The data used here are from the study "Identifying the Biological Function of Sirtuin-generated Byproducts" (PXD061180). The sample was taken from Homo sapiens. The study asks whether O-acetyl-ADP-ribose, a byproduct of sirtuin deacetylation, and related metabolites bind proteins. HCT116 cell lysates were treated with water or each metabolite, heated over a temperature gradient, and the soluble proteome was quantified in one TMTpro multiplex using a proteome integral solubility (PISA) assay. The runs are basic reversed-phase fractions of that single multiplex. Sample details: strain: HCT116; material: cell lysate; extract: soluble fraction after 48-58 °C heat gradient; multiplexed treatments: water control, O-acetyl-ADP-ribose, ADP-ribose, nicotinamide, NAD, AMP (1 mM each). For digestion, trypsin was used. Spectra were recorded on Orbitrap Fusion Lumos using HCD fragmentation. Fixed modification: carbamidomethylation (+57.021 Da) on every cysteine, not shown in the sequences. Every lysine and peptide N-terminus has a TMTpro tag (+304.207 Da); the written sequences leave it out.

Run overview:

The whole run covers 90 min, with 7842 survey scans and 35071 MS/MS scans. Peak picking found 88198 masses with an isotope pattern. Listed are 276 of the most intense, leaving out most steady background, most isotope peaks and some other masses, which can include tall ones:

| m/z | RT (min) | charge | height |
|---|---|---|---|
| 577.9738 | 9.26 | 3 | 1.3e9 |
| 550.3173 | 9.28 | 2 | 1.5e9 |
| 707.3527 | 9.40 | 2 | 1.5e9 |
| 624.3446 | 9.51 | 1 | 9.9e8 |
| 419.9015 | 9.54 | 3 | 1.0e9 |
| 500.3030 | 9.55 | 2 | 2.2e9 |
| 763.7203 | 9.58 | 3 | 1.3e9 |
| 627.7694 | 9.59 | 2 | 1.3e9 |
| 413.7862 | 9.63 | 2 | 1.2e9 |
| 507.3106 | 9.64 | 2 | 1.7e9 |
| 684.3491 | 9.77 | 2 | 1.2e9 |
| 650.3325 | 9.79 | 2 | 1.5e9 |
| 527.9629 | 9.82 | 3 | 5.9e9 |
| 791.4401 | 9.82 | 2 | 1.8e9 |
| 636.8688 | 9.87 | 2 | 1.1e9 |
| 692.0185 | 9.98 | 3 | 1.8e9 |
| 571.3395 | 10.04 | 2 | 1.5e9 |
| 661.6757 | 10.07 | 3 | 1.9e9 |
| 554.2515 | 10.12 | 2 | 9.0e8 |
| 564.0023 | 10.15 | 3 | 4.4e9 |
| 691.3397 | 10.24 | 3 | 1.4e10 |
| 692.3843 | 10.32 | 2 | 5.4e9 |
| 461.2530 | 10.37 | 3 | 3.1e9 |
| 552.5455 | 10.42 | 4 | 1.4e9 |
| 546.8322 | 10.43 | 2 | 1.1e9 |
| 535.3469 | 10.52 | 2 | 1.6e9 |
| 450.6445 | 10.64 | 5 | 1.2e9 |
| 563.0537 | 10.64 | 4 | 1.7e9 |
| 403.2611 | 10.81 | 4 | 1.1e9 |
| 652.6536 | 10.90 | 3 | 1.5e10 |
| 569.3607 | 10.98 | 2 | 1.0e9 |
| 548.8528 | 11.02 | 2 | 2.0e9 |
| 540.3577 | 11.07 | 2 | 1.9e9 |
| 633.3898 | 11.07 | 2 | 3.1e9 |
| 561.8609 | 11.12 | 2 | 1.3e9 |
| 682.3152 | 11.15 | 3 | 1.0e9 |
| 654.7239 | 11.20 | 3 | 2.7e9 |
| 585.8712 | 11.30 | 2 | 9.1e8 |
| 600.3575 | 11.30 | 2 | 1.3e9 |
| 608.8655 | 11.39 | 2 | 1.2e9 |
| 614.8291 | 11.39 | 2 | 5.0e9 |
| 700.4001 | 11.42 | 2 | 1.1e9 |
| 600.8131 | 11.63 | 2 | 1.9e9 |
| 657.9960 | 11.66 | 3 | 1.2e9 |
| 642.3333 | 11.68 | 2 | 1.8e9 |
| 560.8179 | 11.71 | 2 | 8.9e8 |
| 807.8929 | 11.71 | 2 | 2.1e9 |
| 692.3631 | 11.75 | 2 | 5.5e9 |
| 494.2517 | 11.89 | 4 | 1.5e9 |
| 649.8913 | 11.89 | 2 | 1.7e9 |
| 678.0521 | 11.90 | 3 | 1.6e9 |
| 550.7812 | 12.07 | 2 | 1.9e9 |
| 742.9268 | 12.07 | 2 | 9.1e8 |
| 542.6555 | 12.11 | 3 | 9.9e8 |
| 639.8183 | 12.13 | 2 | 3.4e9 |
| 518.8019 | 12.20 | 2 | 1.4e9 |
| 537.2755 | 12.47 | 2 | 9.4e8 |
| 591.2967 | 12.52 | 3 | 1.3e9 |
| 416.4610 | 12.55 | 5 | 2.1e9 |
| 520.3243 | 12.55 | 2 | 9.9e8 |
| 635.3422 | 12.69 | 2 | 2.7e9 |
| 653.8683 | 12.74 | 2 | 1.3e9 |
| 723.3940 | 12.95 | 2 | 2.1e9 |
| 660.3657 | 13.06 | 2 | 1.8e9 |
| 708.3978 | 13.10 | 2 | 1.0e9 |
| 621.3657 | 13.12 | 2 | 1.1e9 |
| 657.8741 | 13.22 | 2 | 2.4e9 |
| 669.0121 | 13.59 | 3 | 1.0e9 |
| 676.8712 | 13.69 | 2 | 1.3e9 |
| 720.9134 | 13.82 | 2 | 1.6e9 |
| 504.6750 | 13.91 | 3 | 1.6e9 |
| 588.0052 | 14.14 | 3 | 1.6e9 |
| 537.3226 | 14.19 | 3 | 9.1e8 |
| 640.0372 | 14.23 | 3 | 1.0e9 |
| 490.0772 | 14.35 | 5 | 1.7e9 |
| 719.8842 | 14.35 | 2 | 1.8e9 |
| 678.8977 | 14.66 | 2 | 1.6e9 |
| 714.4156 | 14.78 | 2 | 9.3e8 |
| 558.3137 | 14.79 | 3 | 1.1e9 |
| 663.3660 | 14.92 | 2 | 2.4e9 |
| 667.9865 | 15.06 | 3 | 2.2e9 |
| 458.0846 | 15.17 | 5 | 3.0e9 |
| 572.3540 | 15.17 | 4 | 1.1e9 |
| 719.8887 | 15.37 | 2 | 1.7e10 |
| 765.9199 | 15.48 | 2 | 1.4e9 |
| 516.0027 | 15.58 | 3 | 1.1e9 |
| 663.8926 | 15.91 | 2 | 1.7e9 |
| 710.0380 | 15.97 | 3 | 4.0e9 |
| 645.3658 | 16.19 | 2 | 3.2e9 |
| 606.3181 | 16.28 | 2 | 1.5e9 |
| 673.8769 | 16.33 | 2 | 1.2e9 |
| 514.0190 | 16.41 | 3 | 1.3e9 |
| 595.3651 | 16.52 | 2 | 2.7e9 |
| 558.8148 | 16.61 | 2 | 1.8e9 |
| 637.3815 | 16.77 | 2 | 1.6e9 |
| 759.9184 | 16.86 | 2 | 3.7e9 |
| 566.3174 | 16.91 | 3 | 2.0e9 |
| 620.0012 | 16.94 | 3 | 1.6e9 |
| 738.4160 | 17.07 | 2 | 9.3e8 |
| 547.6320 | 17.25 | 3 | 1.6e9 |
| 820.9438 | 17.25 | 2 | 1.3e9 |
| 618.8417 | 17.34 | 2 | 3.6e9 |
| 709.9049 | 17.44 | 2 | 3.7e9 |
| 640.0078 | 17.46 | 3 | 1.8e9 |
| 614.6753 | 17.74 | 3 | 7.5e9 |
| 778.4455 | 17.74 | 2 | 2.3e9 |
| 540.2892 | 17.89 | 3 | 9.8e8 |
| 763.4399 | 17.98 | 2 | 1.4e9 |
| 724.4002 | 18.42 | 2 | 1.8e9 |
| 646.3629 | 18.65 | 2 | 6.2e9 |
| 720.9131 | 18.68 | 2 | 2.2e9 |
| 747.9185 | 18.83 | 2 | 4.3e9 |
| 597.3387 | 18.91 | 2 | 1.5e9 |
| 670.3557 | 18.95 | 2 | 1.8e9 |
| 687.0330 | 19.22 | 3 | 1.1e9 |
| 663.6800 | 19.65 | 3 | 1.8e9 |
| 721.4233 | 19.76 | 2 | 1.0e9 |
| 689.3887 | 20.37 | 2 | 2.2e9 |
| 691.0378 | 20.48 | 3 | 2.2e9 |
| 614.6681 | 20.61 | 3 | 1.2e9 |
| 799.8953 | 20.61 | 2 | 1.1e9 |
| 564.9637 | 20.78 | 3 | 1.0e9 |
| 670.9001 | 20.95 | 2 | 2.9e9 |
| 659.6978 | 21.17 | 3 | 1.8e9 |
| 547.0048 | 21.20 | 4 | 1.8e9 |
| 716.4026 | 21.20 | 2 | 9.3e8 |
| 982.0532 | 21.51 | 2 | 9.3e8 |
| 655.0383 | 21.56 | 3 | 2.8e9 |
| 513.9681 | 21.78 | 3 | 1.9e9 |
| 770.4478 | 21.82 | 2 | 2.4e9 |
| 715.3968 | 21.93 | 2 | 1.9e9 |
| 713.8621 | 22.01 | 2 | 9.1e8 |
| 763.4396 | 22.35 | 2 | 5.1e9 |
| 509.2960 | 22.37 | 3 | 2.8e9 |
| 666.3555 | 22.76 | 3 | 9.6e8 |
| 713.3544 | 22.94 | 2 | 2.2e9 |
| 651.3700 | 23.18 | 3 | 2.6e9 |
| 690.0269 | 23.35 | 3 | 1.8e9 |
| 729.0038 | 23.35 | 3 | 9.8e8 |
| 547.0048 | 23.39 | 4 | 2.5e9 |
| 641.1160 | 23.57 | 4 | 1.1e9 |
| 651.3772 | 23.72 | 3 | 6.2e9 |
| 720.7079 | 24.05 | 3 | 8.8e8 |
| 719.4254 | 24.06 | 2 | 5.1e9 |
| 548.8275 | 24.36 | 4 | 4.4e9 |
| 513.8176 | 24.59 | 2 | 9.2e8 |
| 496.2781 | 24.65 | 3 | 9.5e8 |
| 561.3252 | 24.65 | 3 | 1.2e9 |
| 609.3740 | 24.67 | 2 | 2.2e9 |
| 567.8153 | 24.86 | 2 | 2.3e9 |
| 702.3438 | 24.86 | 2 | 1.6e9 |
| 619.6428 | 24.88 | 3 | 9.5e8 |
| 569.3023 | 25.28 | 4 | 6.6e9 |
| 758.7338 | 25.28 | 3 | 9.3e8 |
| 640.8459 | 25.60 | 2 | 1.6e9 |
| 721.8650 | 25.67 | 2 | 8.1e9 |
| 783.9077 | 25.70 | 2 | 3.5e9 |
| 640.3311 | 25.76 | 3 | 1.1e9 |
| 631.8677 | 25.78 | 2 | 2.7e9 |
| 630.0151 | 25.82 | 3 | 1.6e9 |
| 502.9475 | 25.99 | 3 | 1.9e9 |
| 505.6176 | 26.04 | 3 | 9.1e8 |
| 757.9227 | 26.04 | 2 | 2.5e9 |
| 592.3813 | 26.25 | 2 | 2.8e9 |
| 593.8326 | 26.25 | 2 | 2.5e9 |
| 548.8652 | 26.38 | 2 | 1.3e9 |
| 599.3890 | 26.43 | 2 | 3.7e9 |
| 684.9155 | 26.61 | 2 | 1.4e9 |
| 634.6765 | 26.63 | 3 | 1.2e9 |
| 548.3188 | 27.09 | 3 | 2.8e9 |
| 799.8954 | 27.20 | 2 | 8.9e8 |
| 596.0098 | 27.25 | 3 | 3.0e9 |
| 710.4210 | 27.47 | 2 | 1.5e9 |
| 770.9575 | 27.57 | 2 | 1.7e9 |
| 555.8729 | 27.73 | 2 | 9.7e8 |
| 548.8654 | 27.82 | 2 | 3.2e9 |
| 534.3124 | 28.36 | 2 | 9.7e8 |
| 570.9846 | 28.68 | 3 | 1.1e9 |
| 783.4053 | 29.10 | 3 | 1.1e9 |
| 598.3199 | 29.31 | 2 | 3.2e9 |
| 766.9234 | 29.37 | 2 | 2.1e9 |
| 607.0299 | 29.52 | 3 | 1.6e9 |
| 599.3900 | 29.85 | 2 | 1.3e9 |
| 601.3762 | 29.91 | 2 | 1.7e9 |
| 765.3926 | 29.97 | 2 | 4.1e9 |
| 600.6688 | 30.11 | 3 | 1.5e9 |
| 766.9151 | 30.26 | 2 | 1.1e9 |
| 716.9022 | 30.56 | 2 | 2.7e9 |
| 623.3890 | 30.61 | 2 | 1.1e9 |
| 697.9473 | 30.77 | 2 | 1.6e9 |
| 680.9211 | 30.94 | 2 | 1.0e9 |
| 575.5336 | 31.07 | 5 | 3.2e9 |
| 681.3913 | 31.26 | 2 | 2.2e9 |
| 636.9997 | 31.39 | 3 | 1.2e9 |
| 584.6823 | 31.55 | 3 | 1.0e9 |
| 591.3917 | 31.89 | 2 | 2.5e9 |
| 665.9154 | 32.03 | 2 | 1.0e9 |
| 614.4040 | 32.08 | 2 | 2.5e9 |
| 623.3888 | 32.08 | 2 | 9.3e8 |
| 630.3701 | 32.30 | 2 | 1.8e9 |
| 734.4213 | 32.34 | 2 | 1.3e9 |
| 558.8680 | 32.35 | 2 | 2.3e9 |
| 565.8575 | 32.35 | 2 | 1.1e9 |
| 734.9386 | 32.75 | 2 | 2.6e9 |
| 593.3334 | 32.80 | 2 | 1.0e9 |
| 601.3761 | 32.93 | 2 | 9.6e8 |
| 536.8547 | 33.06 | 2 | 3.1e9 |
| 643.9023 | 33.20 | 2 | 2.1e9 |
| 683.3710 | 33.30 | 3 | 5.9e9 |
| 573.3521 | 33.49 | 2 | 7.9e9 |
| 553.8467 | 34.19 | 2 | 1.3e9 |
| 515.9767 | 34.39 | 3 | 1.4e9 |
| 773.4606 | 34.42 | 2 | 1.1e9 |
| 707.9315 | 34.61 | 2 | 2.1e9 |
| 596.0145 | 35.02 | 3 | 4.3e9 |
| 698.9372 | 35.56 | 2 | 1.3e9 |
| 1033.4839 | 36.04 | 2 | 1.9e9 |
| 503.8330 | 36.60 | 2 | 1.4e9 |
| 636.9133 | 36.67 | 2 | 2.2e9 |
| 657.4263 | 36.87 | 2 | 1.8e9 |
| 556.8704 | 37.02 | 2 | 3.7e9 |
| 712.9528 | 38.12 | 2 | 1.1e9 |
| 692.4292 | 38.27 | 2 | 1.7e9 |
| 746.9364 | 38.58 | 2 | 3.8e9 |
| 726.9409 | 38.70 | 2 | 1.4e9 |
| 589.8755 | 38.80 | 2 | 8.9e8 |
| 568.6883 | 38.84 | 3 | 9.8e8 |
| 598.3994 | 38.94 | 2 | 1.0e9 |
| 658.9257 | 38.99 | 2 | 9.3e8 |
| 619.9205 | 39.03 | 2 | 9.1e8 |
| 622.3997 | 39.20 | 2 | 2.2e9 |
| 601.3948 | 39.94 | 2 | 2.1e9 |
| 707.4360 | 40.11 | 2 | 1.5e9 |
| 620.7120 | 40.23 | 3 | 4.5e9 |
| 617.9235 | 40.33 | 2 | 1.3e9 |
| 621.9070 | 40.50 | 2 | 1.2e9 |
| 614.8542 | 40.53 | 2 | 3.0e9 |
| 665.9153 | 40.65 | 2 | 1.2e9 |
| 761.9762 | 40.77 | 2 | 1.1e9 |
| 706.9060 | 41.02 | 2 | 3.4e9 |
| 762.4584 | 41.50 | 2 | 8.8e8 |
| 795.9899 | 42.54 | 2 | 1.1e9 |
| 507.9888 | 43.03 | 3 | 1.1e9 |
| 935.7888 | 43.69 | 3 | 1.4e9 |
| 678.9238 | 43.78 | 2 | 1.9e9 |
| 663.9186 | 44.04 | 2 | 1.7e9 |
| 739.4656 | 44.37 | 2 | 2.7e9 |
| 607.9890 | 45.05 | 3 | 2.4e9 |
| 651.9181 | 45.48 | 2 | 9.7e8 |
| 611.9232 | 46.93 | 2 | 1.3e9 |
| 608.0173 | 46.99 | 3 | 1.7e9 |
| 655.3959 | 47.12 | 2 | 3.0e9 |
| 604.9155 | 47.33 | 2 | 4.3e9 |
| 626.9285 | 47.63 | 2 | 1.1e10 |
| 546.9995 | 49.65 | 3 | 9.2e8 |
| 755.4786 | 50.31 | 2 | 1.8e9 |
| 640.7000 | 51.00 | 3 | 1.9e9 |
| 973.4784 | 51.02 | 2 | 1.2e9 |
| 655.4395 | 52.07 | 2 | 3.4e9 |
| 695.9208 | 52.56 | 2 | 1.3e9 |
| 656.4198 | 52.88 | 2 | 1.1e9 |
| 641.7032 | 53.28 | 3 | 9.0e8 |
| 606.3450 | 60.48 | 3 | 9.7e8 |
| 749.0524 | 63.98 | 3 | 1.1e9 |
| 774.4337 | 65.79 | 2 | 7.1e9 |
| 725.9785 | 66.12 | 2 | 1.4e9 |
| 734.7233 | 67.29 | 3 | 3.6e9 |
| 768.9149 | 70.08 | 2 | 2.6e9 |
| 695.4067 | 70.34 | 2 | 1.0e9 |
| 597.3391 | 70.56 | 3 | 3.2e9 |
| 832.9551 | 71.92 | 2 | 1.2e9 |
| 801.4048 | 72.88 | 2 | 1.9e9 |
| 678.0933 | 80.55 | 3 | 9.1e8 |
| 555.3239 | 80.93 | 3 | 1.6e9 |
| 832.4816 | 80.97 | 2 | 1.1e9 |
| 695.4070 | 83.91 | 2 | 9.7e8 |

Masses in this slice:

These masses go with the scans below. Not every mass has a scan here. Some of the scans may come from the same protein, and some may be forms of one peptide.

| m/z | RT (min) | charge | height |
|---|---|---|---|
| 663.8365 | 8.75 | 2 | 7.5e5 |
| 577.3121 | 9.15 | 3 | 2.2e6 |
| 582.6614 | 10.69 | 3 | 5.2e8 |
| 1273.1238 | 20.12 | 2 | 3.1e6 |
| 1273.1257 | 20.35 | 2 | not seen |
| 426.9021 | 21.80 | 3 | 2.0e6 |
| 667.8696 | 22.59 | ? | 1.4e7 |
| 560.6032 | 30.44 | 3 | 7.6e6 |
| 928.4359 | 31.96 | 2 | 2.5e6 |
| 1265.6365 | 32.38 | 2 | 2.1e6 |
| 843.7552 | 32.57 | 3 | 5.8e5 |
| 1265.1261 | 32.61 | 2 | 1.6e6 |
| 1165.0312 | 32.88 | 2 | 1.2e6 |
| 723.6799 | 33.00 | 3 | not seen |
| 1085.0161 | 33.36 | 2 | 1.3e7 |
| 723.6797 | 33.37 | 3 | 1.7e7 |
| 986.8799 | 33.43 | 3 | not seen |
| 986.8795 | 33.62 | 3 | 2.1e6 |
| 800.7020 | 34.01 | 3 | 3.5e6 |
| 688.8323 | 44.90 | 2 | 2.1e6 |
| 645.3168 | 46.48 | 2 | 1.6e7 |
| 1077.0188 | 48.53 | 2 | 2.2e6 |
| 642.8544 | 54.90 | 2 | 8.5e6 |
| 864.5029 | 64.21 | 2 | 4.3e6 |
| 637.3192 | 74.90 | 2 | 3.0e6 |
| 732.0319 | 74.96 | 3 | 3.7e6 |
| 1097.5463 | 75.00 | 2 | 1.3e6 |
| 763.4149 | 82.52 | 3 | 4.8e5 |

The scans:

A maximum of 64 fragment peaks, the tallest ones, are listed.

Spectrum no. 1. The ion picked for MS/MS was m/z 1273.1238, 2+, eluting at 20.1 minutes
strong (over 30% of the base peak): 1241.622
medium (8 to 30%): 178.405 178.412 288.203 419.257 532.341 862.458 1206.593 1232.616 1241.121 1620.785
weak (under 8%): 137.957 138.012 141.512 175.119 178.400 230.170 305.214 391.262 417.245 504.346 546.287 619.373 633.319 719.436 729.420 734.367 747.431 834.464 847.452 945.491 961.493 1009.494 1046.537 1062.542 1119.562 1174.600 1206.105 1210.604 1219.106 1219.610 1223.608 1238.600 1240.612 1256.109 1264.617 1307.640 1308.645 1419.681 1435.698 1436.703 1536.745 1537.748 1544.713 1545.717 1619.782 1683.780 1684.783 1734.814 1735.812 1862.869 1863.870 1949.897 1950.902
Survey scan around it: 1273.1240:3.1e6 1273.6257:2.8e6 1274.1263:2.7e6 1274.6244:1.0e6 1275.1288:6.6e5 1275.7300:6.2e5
Suggested sequence: NISQDM(ox)TQTSGTNLTSEELR
Est. probability: 99%
From: Ataxin-3 (ATXN3, P54252)
Marked peaks: 175.119 (y1); 288.203 (y2); 417.245 (y3); 546.287 (y4); 633.319 (y5); 734.367 (y6); 847.452 (y7); 961.493 (y8); 1062.542 (y9); 1119.562 (y10); 1206.593 (y11); 1307.640 (y12); 1435.698 (y13); 1536.745 (y14); 1683.780 (y15); 419.257 (b1); 532.341 (b2); 619.373 (b3); 747.431 (b4); 862.458 (b5); 1009.494 (b6); 1238.600 (b8); 1619.782 (y15-CH4SO); 1734.814 (y16-CH4SO); 1862.869 (y17-CH4SO); 1949.897 (y18-CH4SO); 729.420 (b4-H2O); 945.491 (b6-CH4SO); 1046.537 (b7-CH4SO); 1174.600 (b8-CH4SO); 391.262 (a1); 504.346 (a2); 719.436 (a4); 834.464 (a5); 1210.604 (a8); 1241.121 (precursor-CH4SO++); 1264.617 (precursor-NH3++); 305.214 (whole tag); 1308.645 (y12 M+1); 1436.703 (y13 M+1); 1537.748 (y14 M+1); 1863.870 (y17-CH4SO M+1); 1950.902 (y18-CH4SO M+1)

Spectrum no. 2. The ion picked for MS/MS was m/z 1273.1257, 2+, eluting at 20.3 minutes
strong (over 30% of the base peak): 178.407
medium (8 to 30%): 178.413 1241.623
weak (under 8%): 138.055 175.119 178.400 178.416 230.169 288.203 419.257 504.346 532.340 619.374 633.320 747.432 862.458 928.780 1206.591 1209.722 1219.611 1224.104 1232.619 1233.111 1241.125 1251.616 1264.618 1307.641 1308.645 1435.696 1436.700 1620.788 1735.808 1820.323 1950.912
The same precursor as scan 1 and at about the same time. The peaks in common include that scan's b4, b5, y1, y2, y5, y11, y12 and y13.
Suggested sequence: NISQDM(ox)TQTSGTNLTSEELR
Est. probability: 90%
From: Ataxin-3 (ATXN3, P54252)
Marked peaks: 175.119 (y1); 288.203 (y2); 633.320 (y5); 1206.591 (y11); 1307.641 (y12); 1435.696 (y13); 419.257 (b1); 532.340 (b2); 619.374 (b3); 747.432 (b4); 862.458 (b5); 504.346 (a2); 1241.125 (precursor-CH4SO++); 1264.618 (precursor-NH3++); 1308.645 (y12 M+1); 1436.700 (y13 M+1)

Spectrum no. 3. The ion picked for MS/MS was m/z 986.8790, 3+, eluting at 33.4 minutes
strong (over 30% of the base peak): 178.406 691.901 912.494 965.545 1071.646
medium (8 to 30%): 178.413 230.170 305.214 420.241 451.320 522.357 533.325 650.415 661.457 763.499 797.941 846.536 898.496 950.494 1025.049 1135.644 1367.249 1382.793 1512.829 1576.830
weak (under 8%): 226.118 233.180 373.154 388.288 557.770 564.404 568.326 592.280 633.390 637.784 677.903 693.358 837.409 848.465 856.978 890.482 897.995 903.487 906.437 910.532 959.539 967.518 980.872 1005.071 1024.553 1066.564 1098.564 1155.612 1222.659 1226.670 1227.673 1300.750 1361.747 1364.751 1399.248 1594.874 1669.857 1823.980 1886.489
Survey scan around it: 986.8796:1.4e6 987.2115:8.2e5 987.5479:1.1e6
Suggested sequence: DLCSGLKPDTQPQM(ox)IQAK
Est. probability: 99%
From: Ribonuclease P protein subunit p29 (POP4, O95707)
Marked peaks: 451.320 (y1); 522.357 (y2); 650.415 (y3); 763.499 (y4); 910.532 (y5); 1135.644 (y7); 568.326 (y7++); 1364.751 (y9); 1576.830 (y11); 1005.071 (y12++); 420.241 (b1); 533.325 (b2); 693.358 (b3); 837.409 (b5); 950.494 (b6); 1382.793 (b7); 691.901 (b7++); 1594.874 (b9); 797.941 (b9++); 848.465 (b10++); 1823.980 (b11); 912.494 (b11++); 1025.049 (b13++); 1098.564 (b14++); 633.390 (y3-NH3); 846.536 (y5-CH4SO); 1071.646 (y7-CH4SO); 1300.750 (y9-CH4SO); 1512.829 (y11-CH4SO); 903.487 (b11-H2O++); 965.545 (precursor-CH4SO+++); 980.872 (precursor-H2O+++); 226.118 (internal-QP); 373.154 (internal-PQM(ox)); 305.214 (whole tag)

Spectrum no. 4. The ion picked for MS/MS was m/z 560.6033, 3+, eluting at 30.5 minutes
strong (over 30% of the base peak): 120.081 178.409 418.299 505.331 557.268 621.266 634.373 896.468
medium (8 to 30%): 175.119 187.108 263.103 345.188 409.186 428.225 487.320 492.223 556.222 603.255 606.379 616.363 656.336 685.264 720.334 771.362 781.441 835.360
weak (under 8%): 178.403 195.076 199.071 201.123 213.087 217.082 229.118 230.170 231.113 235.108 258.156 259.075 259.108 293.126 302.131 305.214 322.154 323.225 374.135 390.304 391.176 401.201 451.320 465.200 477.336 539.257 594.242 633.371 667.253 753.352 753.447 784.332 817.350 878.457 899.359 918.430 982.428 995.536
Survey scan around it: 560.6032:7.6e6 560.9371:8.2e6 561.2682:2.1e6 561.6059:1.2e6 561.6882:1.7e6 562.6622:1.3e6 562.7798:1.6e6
Suggested sequence: LSEFDVEM(ox)SM(ox)R
Est. probability: 99%
From: Thimet oligopeptidase (THOP1, P52888)
Marked peaks: 175.119 (y1); 322.154 (y2); 409.186 (y3); 556.222 (y4); 685.264 (y5); 784.332 (y6); 899.359 (y7); 418.299 (b1); 505.331 (b2); 634.373 (b3); 781.441 (b4); 896.468 (b5); 995.536 (b6); 258.156 (y2-CH4SO); 345.188 (y3-CH4SO); 391.176 (y3-H2O); 492.223 (y4-CH4SO); 621.266 (y5-CH4SO); 667.253 (y5-H2O); 720.334 (y6-CH4SO); 835.360 (y7-CH4SO); 982.428 (y8-CH4SO); 487.320 (b2-H2O); 616.363 (b3-H2O); 878.457 (b5-H2O); 390.304 (a1); 477.336 (a2); 606.379 (a3); 753.447 (a4); 199.071 (internal-SE-H2O); 201.123 (internal-VE-CO); 217.082 (internal-SE); 229.118 (internal-VE); 235.108 (internal-FD-CO); 263.103 (internal-FD); 120.081 (imm F); 305.214 (whole tag)

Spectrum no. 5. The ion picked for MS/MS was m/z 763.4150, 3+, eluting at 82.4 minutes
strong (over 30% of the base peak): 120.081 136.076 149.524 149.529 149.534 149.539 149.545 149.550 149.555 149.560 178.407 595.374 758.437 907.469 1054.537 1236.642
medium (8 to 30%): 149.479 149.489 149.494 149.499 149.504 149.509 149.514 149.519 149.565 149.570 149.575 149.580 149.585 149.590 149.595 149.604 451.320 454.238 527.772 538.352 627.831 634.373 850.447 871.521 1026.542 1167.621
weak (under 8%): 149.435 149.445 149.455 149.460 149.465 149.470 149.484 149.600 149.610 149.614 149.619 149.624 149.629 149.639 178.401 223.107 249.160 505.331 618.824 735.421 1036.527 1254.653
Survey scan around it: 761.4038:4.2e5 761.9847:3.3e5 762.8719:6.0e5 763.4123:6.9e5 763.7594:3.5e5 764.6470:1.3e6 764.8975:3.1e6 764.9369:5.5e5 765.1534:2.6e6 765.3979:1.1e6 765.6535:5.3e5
Suggested sequence: TVETDGFISYIYGSK
Est. probability: 99%
From: Ribonuclease P protein subunit p29 (POP4, O95707)
Marked peaks: 451.320 (y1); 538.352 (y2); 595.374 (y3); 758.437 (y4); 871.521 (y5); 505.331 (b2); 634.373 (b3); 735.421 (b4); 850.447 (b5); 907.469 (b6); 1054.537 (b7); 1167.621 (b8); 1254.653 (b9); 1036.527 (b7-H2O); 1236.642 (b9-H2O); 1026.542 (a7); 120.081 (imm F); 136.076 (imm Y)

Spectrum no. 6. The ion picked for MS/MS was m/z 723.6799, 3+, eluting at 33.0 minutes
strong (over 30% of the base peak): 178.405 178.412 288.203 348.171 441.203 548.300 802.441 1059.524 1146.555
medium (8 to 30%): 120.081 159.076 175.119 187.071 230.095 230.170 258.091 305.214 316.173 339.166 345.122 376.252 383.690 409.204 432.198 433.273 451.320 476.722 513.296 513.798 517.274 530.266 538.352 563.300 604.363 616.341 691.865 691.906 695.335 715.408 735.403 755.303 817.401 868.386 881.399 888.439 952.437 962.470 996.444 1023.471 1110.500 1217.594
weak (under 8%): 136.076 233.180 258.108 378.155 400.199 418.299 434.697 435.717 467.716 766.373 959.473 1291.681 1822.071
Suggested sequence: AGDM(ox)ADAASPCSVVNDLR
Est. probability: 99%
From: Thimet oligopeptidase (THOP1, P52888)
Marked peaks: 175.119 (y1); 288.203 (y2); 517.274 (y4); 616.341 (y5); 715.408 (y6); 802.441 (y7); 962.470 (y8); 1059.524 (y9); 530.266 (y9++); 1146.555 (y10); 1217.594 (y11); 376.252 (b1); 433.273 (b2); 548.300 (b3); 695.335 (b4); 766.373 (b5); 881.399 (b6); 952.437 (b7); 1023.471 (b8); 1110.500 (b9); 817.401 (b6-CH4SO); 888.439 (b7-CH4SO); 959.473 (b8-CH4SO); 159.076 (internal-AS); 187.071 (internal-AD); 230.095 (internal-PC-CO); 258.091 (internal-PC); 258.108 (internal-ADA); 345.122 (internal-SPC); 305.214 (whole tag)

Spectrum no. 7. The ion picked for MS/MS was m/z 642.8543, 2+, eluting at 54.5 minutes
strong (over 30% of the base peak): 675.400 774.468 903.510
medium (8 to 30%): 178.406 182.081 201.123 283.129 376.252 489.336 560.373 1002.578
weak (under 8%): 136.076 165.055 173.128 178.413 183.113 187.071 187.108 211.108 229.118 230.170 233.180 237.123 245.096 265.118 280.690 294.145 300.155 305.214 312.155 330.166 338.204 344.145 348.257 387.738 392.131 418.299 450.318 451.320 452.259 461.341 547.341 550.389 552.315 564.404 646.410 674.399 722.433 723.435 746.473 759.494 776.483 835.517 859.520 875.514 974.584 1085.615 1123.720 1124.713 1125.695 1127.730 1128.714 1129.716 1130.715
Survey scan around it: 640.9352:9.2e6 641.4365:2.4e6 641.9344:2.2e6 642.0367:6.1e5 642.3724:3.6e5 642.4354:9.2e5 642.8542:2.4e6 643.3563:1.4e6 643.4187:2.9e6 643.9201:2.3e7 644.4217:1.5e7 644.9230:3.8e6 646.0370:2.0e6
Suggested sequence: ALADVEVTY
Est. probability: 99%
From: Thimet oligopeptidase (THOP1, P52888)
Marked peaks: 182.081 (y1); 283.129 (y2); 376.252 (b1); 489.336 (b2); 560.373 (b3); 675.400 (b4); 774.468 (b5); 903.510 (b6); 1002.578 (b7); 265.118 (y2-H2O); 1085.615 (b8-H2O); 348.257 (a1); 461.341 (a2); 746.473 (a5); 875.514 (a6); 974.584 (a7); 173.128 (internal-VT-CO); 183.113 (internal-VT-H2O); 187.071 (internal-AD); 201.123 (internal-VT); 211.108 (internal-VE-H2O); 229.118 (internal-VE); 300.155 (internal-LAD); 312.155 (internal-EVT-H2O); 330.166 (internal-EVT); 344.145 (internal-DVE); 136.076 (imm Y); 305.214 (whole tag)

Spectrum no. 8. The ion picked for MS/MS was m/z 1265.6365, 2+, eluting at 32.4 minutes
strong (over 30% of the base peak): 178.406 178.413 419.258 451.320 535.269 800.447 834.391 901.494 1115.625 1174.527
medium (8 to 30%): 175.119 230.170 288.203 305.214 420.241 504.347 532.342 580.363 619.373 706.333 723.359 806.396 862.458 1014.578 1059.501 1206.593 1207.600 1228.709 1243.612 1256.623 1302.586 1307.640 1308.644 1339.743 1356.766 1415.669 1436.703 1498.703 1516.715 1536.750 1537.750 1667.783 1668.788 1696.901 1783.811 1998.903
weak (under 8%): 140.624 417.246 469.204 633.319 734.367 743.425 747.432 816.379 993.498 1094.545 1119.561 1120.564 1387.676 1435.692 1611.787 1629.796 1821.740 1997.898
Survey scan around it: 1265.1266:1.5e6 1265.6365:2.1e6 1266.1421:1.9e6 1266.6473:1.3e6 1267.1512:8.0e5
Suggested sequence: NISQDMTQTSGTNLTSEELR selected as M+1
Est. probability: 90%
From: Ataxin-3 (ATXN3, P54252)
Marked peaks: 175.119 (y1); 288.203 (y2); 417.246 (y3); 633.319 (y5); 734.367 (y6); 1119.561 (y10); 1206.593 (y11); 1307.640 (y12); 1435.692 (y13); 1536.750 (y14); 1667.783 (y15); 834.391 (y15++); 1997.898 (y18); 419.258 (b1); 532.342 (b2); 619.373 (b3); 747.432 (b4); 862.458 (b5); 993.498 (b6); 1094.545 (b7); 504.347 (a2); 305.214 (whole tag); 1120.564 (y10 M+1); 1207.600 (y11 M+1); 1308.644 (y12 M+1); 1436.703 (y13 M+1); 1537.750 (y14 M+1); 1668.788 (y15 M+1); 1998.903 (y18 M+1)

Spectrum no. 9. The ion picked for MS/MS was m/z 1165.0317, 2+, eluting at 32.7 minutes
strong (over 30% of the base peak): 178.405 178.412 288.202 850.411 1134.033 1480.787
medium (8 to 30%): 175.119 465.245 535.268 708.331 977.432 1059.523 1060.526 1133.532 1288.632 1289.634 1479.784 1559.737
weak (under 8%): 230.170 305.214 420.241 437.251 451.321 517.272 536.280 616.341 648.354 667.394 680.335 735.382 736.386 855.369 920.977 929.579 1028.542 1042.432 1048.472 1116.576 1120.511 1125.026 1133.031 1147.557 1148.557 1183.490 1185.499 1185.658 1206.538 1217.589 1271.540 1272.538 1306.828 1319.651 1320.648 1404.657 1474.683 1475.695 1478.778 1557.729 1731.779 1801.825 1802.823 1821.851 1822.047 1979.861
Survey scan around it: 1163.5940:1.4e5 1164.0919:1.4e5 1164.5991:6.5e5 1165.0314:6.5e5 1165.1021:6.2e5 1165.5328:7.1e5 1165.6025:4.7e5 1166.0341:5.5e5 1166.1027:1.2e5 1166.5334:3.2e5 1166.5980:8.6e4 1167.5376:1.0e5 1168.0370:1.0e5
Against scan 6, the neutral mass is about 160.03 Da heavier. The peaks in common include that scan's y1, y2, y4, y5, y9 and y11. Shifted by that mass: that scan's b1 to 536.280 (b2 here), b3 to 708.331 (b4 here), b4 to 855.369 (b5 here), b8 to 1183.490 (b9 here).
Suggested sequence: CAGDM(ox)ADAASPCSVVNDLR
Est. probability: 99%
From: Thimet oligopeptidase (THOP1, P52888)
Marked peaks: 175.119 (y1); 288.202 (y2); 517.272 (y4); 616.341 (y5); 1059.523 (y9); 1217.589 (y11); 1288.632 (y12); 1474.683 (y14); 465.245 (b1); 536.280 (b2); 708.331 (b4); 855.369 (b5); 1183.490 (b9); 1557.729 (y15-CH4SO); 977.432 (b7-CH4SO); 1048.472 (b8-CH4SO); 1206.538 (b10-CH4SO); 437.251 (a1); 680.335 (a4); 1133.031 (precursor-CH4SO++); 305.214 (whole tag); 1060.526 (y9 M+1); 1289.634 (y12 M+1); 1475.695 (y14 M+1)

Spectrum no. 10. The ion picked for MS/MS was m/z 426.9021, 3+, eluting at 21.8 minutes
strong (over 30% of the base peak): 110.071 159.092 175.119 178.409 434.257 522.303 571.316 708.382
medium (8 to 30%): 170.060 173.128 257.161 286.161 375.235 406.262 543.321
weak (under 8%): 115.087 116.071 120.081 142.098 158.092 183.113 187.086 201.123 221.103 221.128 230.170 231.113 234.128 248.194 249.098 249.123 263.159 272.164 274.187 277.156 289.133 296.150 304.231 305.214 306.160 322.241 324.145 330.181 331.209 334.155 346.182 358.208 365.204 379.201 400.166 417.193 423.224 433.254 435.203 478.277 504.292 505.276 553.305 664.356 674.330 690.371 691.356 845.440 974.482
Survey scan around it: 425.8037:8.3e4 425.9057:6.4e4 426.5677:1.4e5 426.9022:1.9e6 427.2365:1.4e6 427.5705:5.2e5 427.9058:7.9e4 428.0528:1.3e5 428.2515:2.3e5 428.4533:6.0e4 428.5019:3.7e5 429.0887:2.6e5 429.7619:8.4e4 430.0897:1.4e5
Suggested sequence: EHWFTVR
Est. probability: 99%
From: Ataxin-3 (ATXN3, P54252)
Marked peaks: 175.119 (y1); 274.187 (y2); 375.235 (y3); 522.303 (y4); 708.382 (y5); 845.440 (y6); 423.224 (y6++); 434.257 (b1); 571.316 (b2); 286.161 (b2++); 379.201 (b3++); 158.092 (y1-NH3); 257.161 (y2-NH3); 358.208 (y3-NH3); 504.292 (y4-H2O); 505.276 (y4-NH3); 690.371 (y5-H2O); 691.356 (y5-NH3); 346.182 (y5-NH3++); 553.305 (b2-H2O); 277.156 (b2-H2O++); 406.262 (a1); 543.321 (a2); 173.128 (internal-TV-CO); 183.113 (internal-TV-H2O); 201.123 (internal-TV); 221.128 (internal-FT-CO); 231.113 (internal-FT-H2O); 249.123 (internal-FT); 296.150 (internal-HW-CO); 306.160 (internal-WF-CO); 324.145 (internal-HW); 334.155 (internal-WF); 417.193 (internal-WFT-H2O); 435.203 (internal-WFT); 110.071 (imm H); 120.081 (imm F); 159.092 (imm W); 305.214 (whole tag)

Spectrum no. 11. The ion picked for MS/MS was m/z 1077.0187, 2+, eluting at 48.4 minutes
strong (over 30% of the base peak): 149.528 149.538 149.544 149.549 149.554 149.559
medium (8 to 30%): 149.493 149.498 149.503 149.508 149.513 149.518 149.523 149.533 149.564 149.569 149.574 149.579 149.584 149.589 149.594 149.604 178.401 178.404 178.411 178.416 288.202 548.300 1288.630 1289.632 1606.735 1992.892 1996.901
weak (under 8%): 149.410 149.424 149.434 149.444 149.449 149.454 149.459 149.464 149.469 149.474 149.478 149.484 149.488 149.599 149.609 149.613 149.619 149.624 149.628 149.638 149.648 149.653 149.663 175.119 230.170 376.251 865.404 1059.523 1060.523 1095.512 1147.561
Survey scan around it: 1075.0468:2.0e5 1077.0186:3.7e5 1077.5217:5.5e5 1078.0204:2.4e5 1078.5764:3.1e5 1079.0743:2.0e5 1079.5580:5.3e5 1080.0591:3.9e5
Compared with scan 6, this peptide measures about 16.00 Da lighter. The peaks in common include scan 6's b1, b3, y1, y2 and y9. Moved by the same mass: that scan's b6 to 865.404.
Suggested sequence: AGDMADAASPCSVVNDLR
Est. probability: 80%
From: Thimet oligopeptidase (THOP1, P52888), if the peptide is right
Marked peaks: 175.119 (y1); 288.202 (y2); 1059.523 (y9); 1288.630 (y12); 376.251 (b1); 548.300 (b3); 865.404 (b6); 1060.523 (y9 M+1); 1289.632 (y12 M+1)

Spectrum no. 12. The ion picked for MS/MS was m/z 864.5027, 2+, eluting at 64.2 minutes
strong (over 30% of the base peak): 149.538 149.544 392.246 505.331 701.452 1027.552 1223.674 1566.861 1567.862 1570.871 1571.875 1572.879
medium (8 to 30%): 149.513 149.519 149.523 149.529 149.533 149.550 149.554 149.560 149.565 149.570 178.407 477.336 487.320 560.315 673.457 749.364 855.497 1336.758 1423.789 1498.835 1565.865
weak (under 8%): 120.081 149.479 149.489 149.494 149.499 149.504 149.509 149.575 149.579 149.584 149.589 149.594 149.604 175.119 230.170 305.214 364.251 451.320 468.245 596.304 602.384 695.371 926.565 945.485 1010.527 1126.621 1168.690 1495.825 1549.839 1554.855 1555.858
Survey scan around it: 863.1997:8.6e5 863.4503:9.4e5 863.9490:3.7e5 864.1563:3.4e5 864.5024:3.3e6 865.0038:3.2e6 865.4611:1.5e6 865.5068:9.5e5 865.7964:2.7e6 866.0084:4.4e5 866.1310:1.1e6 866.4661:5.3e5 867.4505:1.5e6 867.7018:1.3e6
Suggested sequence: SLPVPGALEQVASR
Est. probability: 99%
From: Isoform 3 of Protein Wiz (WIZ, O95785-3) (or a close relative)
Marked peaks: 175.119 (y1); 560.315 (y5); 1027.552 (y10); 1126.621 (y11); 1223.674 (y12); 1336.758 (y13); 392.246 (b1); 505.331 (b2); 602.384 (b3); 701.452 (b4); 926.565 (b7); 1168.690 (b9); 1010.527 (y10-NH3); 487.320 (b2-H2O); 364.251 (a1); 477.336 (a2); 673.457 (a4); 855.497 (precursor-H2O++); 468.245 (internal-PGALE); 596.304 (internal-PGALEQ); 305.214 (whole tag)

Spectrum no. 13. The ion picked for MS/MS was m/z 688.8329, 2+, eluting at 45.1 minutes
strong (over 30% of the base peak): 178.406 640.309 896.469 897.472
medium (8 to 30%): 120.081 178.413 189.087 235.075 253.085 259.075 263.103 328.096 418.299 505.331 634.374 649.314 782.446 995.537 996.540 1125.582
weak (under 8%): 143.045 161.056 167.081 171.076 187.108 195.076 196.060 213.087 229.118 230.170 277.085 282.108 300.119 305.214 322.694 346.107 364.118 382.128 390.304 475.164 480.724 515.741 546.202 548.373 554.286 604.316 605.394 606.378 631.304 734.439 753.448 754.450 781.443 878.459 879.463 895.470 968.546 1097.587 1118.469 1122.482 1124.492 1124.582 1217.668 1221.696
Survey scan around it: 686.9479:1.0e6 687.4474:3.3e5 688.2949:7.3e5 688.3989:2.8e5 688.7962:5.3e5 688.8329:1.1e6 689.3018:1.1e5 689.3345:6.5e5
Relative to scan 4, the neutral mass is about 303.14 Da lighter. Shared peaks include scan 4's b1, b2, b3, b4, b5 and b6. Moved by the same mass: that scan's y4 to 253.085 (y2 here), y5 to 382.128 (y3 here).
Suggested sequence: LSEFDVEM(ox)S
Est. probability: 99%
From: Thimet oligopeptidase (THOP1, P52888)
Marked peaks: 253.085 (y2); 382.128 (y3); 418.299 (b1); 505.331 (b2); 634.374 (b3); 781.443 (b4); 896.469 (b5); 995.537 (b6); 1124.582 (b7); 189.087 (y2-CH4SO); 235.075 (y2-H2O); 364.118 (y3-H2O); 878.459 (b5-H2O); 390.304 (a1); 606.378 (a3); 753.448 (a4); 120.081 (imm F); 305.214 (whole tag)

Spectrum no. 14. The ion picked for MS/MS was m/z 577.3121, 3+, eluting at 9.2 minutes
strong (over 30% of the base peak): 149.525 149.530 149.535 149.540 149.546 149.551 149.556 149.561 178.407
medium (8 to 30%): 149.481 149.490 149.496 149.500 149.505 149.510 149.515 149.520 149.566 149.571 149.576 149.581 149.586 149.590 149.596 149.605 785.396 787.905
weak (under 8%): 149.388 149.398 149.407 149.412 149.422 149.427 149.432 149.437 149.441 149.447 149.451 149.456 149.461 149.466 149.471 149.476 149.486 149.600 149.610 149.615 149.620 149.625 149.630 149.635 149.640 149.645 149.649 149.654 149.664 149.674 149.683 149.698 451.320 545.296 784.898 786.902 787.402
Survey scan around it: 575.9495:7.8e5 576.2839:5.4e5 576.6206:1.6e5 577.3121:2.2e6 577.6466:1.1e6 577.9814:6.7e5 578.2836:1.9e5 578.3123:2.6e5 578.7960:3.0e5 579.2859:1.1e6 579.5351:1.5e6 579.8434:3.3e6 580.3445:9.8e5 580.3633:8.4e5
Suggested sequence: unidentified

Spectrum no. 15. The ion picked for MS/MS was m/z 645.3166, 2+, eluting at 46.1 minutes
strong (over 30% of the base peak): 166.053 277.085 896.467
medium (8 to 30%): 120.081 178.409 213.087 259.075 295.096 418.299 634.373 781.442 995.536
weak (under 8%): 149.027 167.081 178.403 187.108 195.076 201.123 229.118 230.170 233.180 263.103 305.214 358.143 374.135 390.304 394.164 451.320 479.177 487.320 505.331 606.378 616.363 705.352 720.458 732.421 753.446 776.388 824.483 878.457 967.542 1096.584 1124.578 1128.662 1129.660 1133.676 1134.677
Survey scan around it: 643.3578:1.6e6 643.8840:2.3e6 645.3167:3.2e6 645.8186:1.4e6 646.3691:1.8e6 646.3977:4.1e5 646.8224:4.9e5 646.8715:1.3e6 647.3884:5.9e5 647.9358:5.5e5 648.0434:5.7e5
Compared with scan 13, the neutral mass is about 87.03 Da lighter. Shared peaks include that scan's b1, b2, b3, b4, b5, b6 and b7. Shifted by that mass: scan 13's y2 to 166.053 (y1 here), y3 to 295.096 (y2 here).
Suggested sequence: LSEFDVEM(ox)
Est. probability: 99%
From: Thimet oligopeptidase (THOP1, P52888)
Marked peaks: 166.053 (y1); 295.096 (y2); 394.164 (y3); 418.299 (b1); 505.331 (b2); 634.373 (b3); 781.442 (b4); 896.467 (b5); 995.536 (b6); 1124.578 (b7); 277.085 (y2-H2O); 487.320 (b2-H2O); 616.363 (b3-H2O); 878.457 (b5-H2O); 390.304 (a1); 606.378 (a3); 753.446 (a4); 967.542 (a6); 1096.584 (a7); 201.123 (internal-VE-CO); 229.118 (internal-VE); 263.103 (internal-FD); 479.177 (internal-SEFD); 120.081 (imm F); 305.214 (whole tag)

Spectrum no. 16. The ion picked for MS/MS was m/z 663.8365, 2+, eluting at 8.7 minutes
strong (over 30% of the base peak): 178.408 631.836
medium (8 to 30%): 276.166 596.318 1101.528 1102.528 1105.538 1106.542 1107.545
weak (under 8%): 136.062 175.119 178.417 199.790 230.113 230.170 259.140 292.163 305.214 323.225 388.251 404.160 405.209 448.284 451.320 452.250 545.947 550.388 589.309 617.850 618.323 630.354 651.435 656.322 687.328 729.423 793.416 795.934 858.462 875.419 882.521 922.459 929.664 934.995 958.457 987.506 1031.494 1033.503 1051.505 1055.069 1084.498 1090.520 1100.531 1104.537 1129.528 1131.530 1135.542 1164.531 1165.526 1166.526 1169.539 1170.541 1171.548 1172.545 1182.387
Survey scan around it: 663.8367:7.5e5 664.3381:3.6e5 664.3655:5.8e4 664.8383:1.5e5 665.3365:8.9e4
Suggested sequence: M(ox)NQVEETR
Est. probability: 75%
From: Thimet oligopeptidase (THOP1, P52888), if the peptide is right
Marked peaks: 175.119 (y1); 276.166 (y2); 405.209 (y3); 875.419 (y7); 452.250 (b1); 793.416 (b4); 922.459 (b5); 1051.505 (b6); 259.140 (y2-NH3); 630.354 (b3-CH4SO); 729.423 (b4-CH4SO); 858.462 (b5-CH4SO); 987.506 (b6-CH4SO); 1033.503 (b6-H2O); 631.836 (precursor-CH4SO++); 305.214 (whole tag)

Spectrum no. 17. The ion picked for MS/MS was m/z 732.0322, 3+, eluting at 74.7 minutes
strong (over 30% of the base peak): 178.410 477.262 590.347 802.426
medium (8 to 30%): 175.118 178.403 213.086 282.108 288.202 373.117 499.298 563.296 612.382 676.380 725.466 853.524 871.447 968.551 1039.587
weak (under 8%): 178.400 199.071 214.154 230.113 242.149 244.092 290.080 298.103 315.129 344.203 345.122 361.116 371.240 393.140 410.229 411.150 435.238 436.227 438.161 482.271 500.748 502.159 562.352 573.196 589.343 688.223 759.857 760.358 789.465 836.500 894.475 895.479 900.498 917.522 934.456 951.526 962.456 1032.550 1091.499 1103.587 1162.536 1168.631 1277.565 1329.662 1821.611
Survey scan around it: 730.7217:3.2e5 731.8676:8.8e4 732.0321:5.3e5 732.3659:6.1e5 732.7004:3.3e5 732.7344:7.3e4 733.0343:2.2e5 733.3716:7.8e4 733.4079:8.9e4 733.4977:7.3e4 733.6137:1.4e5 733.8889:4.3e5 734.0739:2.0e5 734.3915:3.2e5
Suggested sequence: GDLPDCEADQLLQM(ox)IR
Est. probability: 99%
From: Ataxin-3 (ATXN3, P54252)
Marked peaks: 175.118 (y1); 288.202 (y2); 435.238 (y3); 563.296 (y4); 676.380 (y5); 789.465 (y6); 917.522 (y7); 1032.550 (y8); 1103.587 (y9); 477.262 (b2); 590.347 (b3); 802.426 (b5); 962.456 (b6); 1091.499 (b7); 1162.536 (b8); 1277.565 (b9); 371.240 (y3-CH4SO); 499.298 (y4-CH4SO); 612.382 (y5-CH4SO); 725.466 (y6-CH4SO); 853.524 (y7-CH4SO); 900.498 (y7-NH3); 968.551 (y8-CH4SO); 1039.587 (y9-CH4SO); 1168.631 (y10-CH4SO); 562.352 (a3); 934.456 (a6); 213.086 (internal-PD); 214.154 (internal-QL-CO); 242.149 (internal-QL); 244.092 (internal-DQ); 290.080 (internal-CE); 315.129 (internal-ADQ); 361.116 (internal-CEA); 373.117 (internal-PDC); 502.159 (internal-PDCE); 573.196 (internal-PDCEA); 688.223 (internal-PDCEAD)

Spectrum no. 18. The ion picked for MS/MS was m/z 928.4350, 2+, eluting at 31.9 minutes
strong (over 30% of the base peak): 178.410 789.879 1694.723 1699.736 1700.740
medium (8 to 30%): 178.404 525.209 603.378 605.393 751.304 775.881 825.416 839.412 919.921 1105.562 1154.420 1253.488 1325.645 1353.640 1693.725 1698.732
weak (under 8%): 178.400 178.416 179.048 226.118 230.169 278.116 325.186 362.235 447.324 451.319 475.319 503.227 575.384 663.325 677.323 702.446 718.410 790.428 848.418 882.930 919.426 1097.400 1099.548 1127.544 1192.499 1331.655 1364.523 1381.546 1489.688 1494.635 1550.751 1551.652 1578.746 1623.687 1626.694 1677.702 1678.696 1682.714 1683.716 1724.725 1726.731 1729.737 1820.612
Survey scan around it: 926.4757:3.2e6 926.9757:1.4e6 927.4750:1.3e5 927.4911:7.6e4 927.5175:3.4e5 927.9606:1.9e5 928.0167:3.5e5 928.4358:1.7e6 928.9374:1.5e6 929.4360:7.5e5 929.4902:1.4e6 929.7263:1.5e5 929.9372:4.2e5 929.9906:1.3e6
Suggested sequence: GLQVGGCEPEPQVC, carrying a sodium ion in place of a proton (+21.982 Da) at an undetermined site
Est. probability: 90%
From: Thimet oligopeptidase (THOP1, P52888)
Marked peaks: 179.048 (y1); 278.116 (y2); 503.227 (y4); 751.304 (y6); 1097.400 (y9); 1154.420 (y10); 1253.488 (y11); 1381.546 (y12); 1494.635 (y13); 362.235 (b1); 475.319 (b2); 603.378 (b3); 702.446 (b4); 1105.562 (b8); 1353.640 (b10); 1578.746 (b12); 1364.523 (y12-NH3); 447.324 (a2); 575.384 (a3); 1325.645 (a10); 1550.751 (a12); 919.426 (precursor-H2O++); 919.921 (precursor-NH3++); 325.186 (internal-PQV)

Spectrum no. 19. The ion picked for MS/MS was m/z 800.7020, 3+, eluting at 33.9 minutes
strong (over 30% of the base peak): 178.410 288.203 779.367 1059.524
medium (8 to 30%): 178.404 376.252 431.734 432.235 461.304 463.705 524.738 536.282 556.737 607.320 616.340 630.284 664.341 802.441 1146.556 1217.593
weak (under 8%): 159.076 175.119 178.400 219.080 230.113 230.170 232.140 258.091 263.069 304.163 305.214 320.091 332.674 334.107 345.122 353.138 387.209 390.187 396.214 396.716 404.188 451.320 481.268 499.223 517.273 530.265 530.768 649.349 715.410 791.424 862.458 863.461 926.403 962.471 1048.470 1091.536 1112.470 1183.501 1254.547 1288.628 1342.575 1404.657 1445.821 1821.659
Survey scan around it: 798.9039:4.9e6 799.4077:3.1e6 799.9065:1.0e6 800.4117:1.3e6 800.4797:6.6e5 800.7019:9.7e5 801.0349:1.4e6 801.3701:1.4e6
Compared with scan 9, the neutral mass is about 71.04 Da heavier. Shared peaks include scan 9's y1, y2, y4, y5, y9, y11 and y12. Moved by the same mass: that scan's b1 to 536.282 (b2 here), b2 to 607.320 (b3 here), b4 to 779.367 (b5 here), b5 to 926.403 (b6 here), b9 to 1254.547 (b10 here).
Suggested sequence: ACAGDM(ox)ADAASPCSVVNDLR
Est. probability: 99%
From: Thimet oligopeptidase (THOP1, P52888)
Marked peaks: 175.119 (y1); 288.203 (y2); 517.273 (y4); 616.340 (y5); 715.410 (y6); 802.441 (y7); 962.471 (y8); 1059.524 (y9); 530.265 (y9++); 1146.556 (y10); 1217.593 (y11); 1288.628 (y12); 376.252 (b1); 536.282 (b2); 607.320 (b3); 664.341 (b4); 779.367 (b5); 926.403 (b6); 1112.470 (b8); 1183.501 (b9); 1254.547 (b10); 1048.470 (b8-CH4SO); 159.076 (internal-AS); 219.080 (internal-M(ox)A); 230.113 (internal-AAS); 258.091 (internal-PC); 263.069 (internal-DM(ox)); 320.091 (internal-GDM(ox)); 334.107 (internal-DM(ox)A); 345.122 (internal-SPC); 305.214 (whole tag); 530.768 (y9++ M+1)

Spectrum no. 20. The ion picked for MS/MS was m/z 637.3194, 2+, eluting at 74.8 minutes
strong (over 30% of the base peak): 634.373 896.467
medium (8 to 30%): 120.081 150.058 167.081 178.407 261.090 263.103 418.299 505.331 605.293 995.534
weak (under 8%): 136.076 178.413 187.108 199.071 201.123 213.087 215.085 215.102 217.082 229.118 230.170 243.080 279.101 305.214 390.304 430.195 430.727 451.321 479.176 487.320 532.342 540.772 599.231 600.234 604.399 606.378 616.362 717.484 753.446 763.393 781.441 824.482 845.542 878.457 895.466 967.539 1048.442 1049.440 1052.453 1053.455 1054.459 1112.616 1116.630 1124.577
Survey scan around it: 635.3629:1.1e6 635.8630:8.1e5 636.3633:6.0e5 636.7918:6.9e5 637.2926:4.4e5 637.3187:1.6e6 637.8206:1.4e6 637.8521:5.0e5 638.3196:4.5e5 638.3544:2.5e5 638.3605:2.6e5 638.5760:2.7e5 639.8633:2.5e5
Relative to scan 15, this peptide measures about 15.99 Da lighter. Recurring here: that scan's b1, b2, b3, b4, b5, b6 and b7. Moved by the same mass: that scan's y1 to 150.058, y2 to 279.101.
Suggested sequence: LSEFDVEM
Est. probability: 99%
From: Thimet oligopeptidase (THOP1, P52888)
Marked peaks: 150.058 (y1); 279.101 (y2); 418.299 (b1); 505.331 (b2); 634.373 (b3); 781.441 (b4); 896.467 (b5); 995.534 (b6); 1124.577 (b7); 261.090 (y2-H2O); 487.320 (b2-H2O); 616.362 (b3-H2O); 878.457 (b5-H2O); 390.304 (a1); 606.378 (a3); 753.446 (a4); 967.539 (a6); 187.108 (internal-DV-CO); 199.071 (internal-SE-H2O); 201.123 (internal-VE-CO); 215.102 (internal-DV); 217.082 (internal-SE); 229.118 (internal-VE); 263.103 (internal-FD); 479.176 (internal-SEFD); 120.081 (imm F); 305.214 (whole tag)

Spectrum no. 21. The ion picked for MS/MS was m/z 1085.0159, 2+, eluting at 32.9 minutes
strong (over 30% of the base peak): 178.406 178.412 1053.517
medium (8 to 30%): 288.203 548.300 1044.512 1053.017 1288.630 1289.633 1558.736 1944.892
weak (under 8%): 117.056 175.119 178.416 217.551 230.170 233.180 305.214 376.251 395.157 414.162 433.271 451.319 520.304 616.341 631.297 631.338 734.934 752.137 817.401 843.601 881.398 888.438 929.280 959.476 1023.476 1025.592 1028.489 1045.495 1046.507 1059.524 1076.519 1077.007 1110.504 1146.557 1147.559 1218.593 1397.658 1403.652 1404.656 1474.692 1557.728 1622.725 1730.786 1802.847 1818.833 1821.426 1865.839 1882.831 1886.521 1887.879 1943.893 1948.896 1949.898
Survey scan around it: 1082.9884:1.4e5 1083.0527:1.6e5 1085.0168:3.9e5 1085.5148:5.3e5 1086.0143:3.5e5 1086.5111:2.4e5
The same neutral mass as scan 6, at another charge and at about the same time. The peaks in common include scan 6's b6, b8, b9, y1, y2, y5, y9 and y10.
Suggested sequence: AGDM(ox)ADAASPCSVVNDLR
Est. probability: 99%
From: Thimet oligopeptidase (THOP1, P52888)
Marked peaks: 175.119 (y1); 288.203 (y2); 616.341 (y5); 1059.524 (y9); 1146.557 (y10); 1288.630 (y12); 1403.652 (y13); 1474.692 (y14); 376.251 (b1); 433.271 (b2); 548.300 (b3); 881.398 (b6); 1023.476 (b8); 1110.504 (b9); 1557.728 (y15-CH4SO); 631.338 (b4-CH4SO); 817.401 (b6-CH4SO); 888.438 (b7-CH4SO); 959.476 (b8-CH4SO); 1046.507 (b9-CH4SO); 520.304 (a3); 1053.017 (precursor-CH4SO++); 305.214 (whole tag); 1147.559 (y10 M+1); 1289.633 (y12 M+1); 1404.656 (y13 M+1)

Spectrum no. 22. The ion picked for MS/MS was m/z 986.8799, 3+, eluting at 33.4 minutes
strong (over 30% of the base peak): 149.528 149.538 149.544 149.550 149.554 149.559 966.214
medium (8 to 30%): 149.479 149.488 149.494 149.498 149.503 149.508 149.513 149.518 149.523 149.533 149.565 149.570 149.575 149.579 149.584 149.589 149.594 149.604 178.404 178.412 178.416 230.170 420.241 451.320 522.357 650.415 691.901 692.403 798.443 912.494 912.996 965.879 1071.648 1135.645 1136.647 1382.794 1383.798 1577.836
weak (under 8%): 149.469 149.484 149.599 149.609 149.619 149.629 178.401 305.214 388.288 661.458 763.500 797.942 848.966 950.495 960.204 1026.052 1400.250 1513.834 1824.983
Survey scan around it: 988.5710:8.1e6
Same precursor as scan 3 and at about the same time. Shared peaks include that scan's b7++, b9++, b11++, y1, y2, y3, y4 and y7.
Suggested sequence: DLCSGLKPDTQPQM(ox)IQAK
Est. probability: 90%
From: Ribonuclease P protein subunit p29 (POP4, O95707)
Marked peaks: 451.320 (y1); 522.357 (y2); 650.415 (y3); 763.500 (y4); 1135.645 (y7); 420.241 (b1); 950.495 (b6); 1382.794 (b7); 691.901 (b7++); 797.942 (b9++); 912.494 (b11++); 1071.648 (y7-CH4SO); 1577.836 (b9-NH3); 305.214 (whole tag); 692.403 (b7++ M+1); 798.443 (b9++ M+1); 912.996 (b11++ M+1); 1136.647 (y7 M+1); 1383.798 (b7 M+1)

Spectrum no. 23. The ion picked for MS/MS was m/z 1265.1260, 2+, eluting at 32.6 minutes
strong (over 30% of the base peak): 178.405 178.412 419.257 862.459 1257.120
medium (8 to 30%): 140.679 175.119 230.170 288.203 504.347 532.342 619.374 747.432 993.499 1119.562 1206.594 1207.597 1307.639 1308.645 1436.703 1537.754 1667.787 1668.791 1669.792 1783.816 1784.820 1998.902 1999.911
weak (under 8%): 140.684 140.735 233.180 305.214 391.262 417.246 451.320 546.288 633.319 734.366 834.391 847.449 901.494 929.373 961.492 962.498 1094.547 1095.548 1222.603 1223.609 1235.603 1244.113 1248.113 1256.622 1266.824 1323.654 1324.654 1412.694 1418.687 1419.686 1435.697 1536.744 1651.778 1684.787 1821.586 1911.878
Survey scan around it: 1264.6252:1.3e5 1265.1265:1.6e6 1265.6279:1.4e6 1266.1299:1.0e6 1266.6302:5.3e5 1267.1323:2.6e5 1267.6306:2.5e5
Against scan 1, the neutral mass is about 16.00 Da lighter. Shared peaks include scan 1's y6, y7, y8, y10, y11, y12, y13 and y14. Moved by the same mass: scan 1's b6 to 993.499, b8 to 1222.603, y15 to 1667.787.
Suggested sequence: NISQDMTQTSGTNLTSEELR
Est. probability: 99%
From: Ataxin-3 (ATXN3, P54252)
Marked peaks: 175.119 (y1); 288.203 (y2); 417.246 (y3); 546.288 (y4); 633.319 (y5); 734.366 (y6); 847.449 (y7); 961.492 (y8); 1119.562 (y10); 1206.594 (y11); 1307.639 (y12); 1435.697 (y13); 1536.744 (y14); 1667.787 (y15); 834.391 (y15++); 419.257 (b1); 532.342 (b2); 619.374 (b3); 747.432 (b4); 862.459 (b5); 993.499 (b6); 1094.547 (b7); 1222.603 (b8); 1323.654 (b9); 1418.687 (y13-NH3); 391.262 (a1); 504.347 (a2); 305.214 (whole tag); 1095.548 (b7 M+1); 1207.597 (y11 M+1); 1308.645 (y12 M+1); 1324.654 (b9 M+1); 1419.686 (y13-NH3 M+1); 1436.703 (y13 M+1)

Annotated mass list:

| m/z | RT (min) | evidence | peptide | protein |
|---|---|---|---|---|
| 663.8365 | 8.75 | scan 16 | M(ox)NQVEETR (uncertain) | THOP1, if the peptide is right |
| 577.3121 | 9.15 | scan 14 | unknown | - |
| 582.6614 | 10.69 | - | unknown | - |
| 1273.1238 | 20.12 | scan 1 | NISQDM(ox)TQTSGTNLTSEELR | ATXN3 |
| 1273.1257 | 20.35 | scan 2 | NISQDM(ox)TQTSGTNLTSEELR | ATXN3 |
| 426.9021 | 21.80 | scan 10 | EHWFTVR | ATXN3 |
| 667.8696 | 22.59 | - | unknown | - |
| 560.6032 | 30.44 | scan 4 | LSEFDVEM(ox)SM(ox)R | THOP1 |
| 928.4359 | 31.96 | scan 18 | GLQVGGCEPEPQVC with a sodium ion in place of a proton (+21.982 Da) (unlocalised) | THOP1 |
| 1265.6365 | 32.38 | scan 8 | NISQDMTQTSGTNLTSEELR selected as M+1 | ATXN3 |
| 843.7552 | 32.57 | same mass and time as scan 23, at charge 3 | NISQDMTQTSGTNLTSEELR | ATXN3 |
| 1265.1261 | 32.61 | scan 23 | NISQDMTQTSGTNLTSEELR | ATXN3 |
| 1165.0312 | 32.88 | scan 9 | CAGDM(ox)ADAASPCSVVNDLR | THOP1 |
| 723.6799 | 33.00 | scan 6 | AGDM(ox)ADAASPCSVVNDLR | THOP1 |
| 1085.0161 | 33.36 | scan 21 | AGDM(ox)ADAASPCSVVNDLR | THOP1 |
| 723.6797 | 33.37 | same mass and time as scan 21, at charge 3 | AGDM(ox)ADAASPCSVVNDLR | THOP1 |
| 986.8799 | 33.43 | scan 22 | DLCSGLKPDTQPQM(ox)IQAK | POP4 |
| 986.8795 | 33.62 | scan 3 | DLCSGLKPDTQPQM(ox)IQAK | POP4 |
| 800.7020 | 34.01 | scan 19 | ACAGDM(ox)ADAASPCSVVNDLR | THOP1 |
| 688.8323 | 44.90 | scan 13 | LSEFDVEM(ox)S | THOP1 |
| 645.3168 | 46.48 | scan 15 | LSEFDVEM(ox) | THOP1 |
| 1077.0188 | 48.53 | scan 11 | AGDMADAASPCSVVNDLR (uncertain) | THOP1, if the peptide is right |
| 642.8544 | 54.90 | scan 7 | ALADVEVTY | THOP1 |
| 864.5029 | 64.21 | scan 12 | SLPVPGALEQVASR | WIZ (or a close relative) |
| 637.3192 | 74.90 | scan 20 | LSEFDVEM | THOP1 |
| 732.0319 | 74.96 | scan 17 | GDLPDCEADQLLQM(ox)IR | ATXN3 |
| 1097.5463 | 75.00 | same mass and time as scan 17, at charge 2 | GDLPDCEADQLLQM(ox)IR | ATXN3 |
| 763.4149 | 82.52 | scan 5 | TVETDGFISYIYGSK | POP4 |

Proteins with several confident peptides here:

- Scans 1, 2, 8, 10, 17 and 23: 3 peptides of Ataxin-3 (ATXN3, P54252). These scans cover residues 118-124, 167-182 and 263-282 of its 361 residues.
- Scans 3, 5 and 22: 2 peptides of Ribonuclease P protein subunit p29 (POP4, O95707). These scans cover residues 112-129 and 185-199 of its 220 residues.
- Scans 4, 6, 7, 9, 13, 15, 18, 19, 20 and 21: 8 peptides of Thimet oligopeptidase (THOP1, P52888). These scans cover residues 6-25, 67-75, 105-115 and 676-689 of its 689 residues. Scans 11 and 16 may belong here too.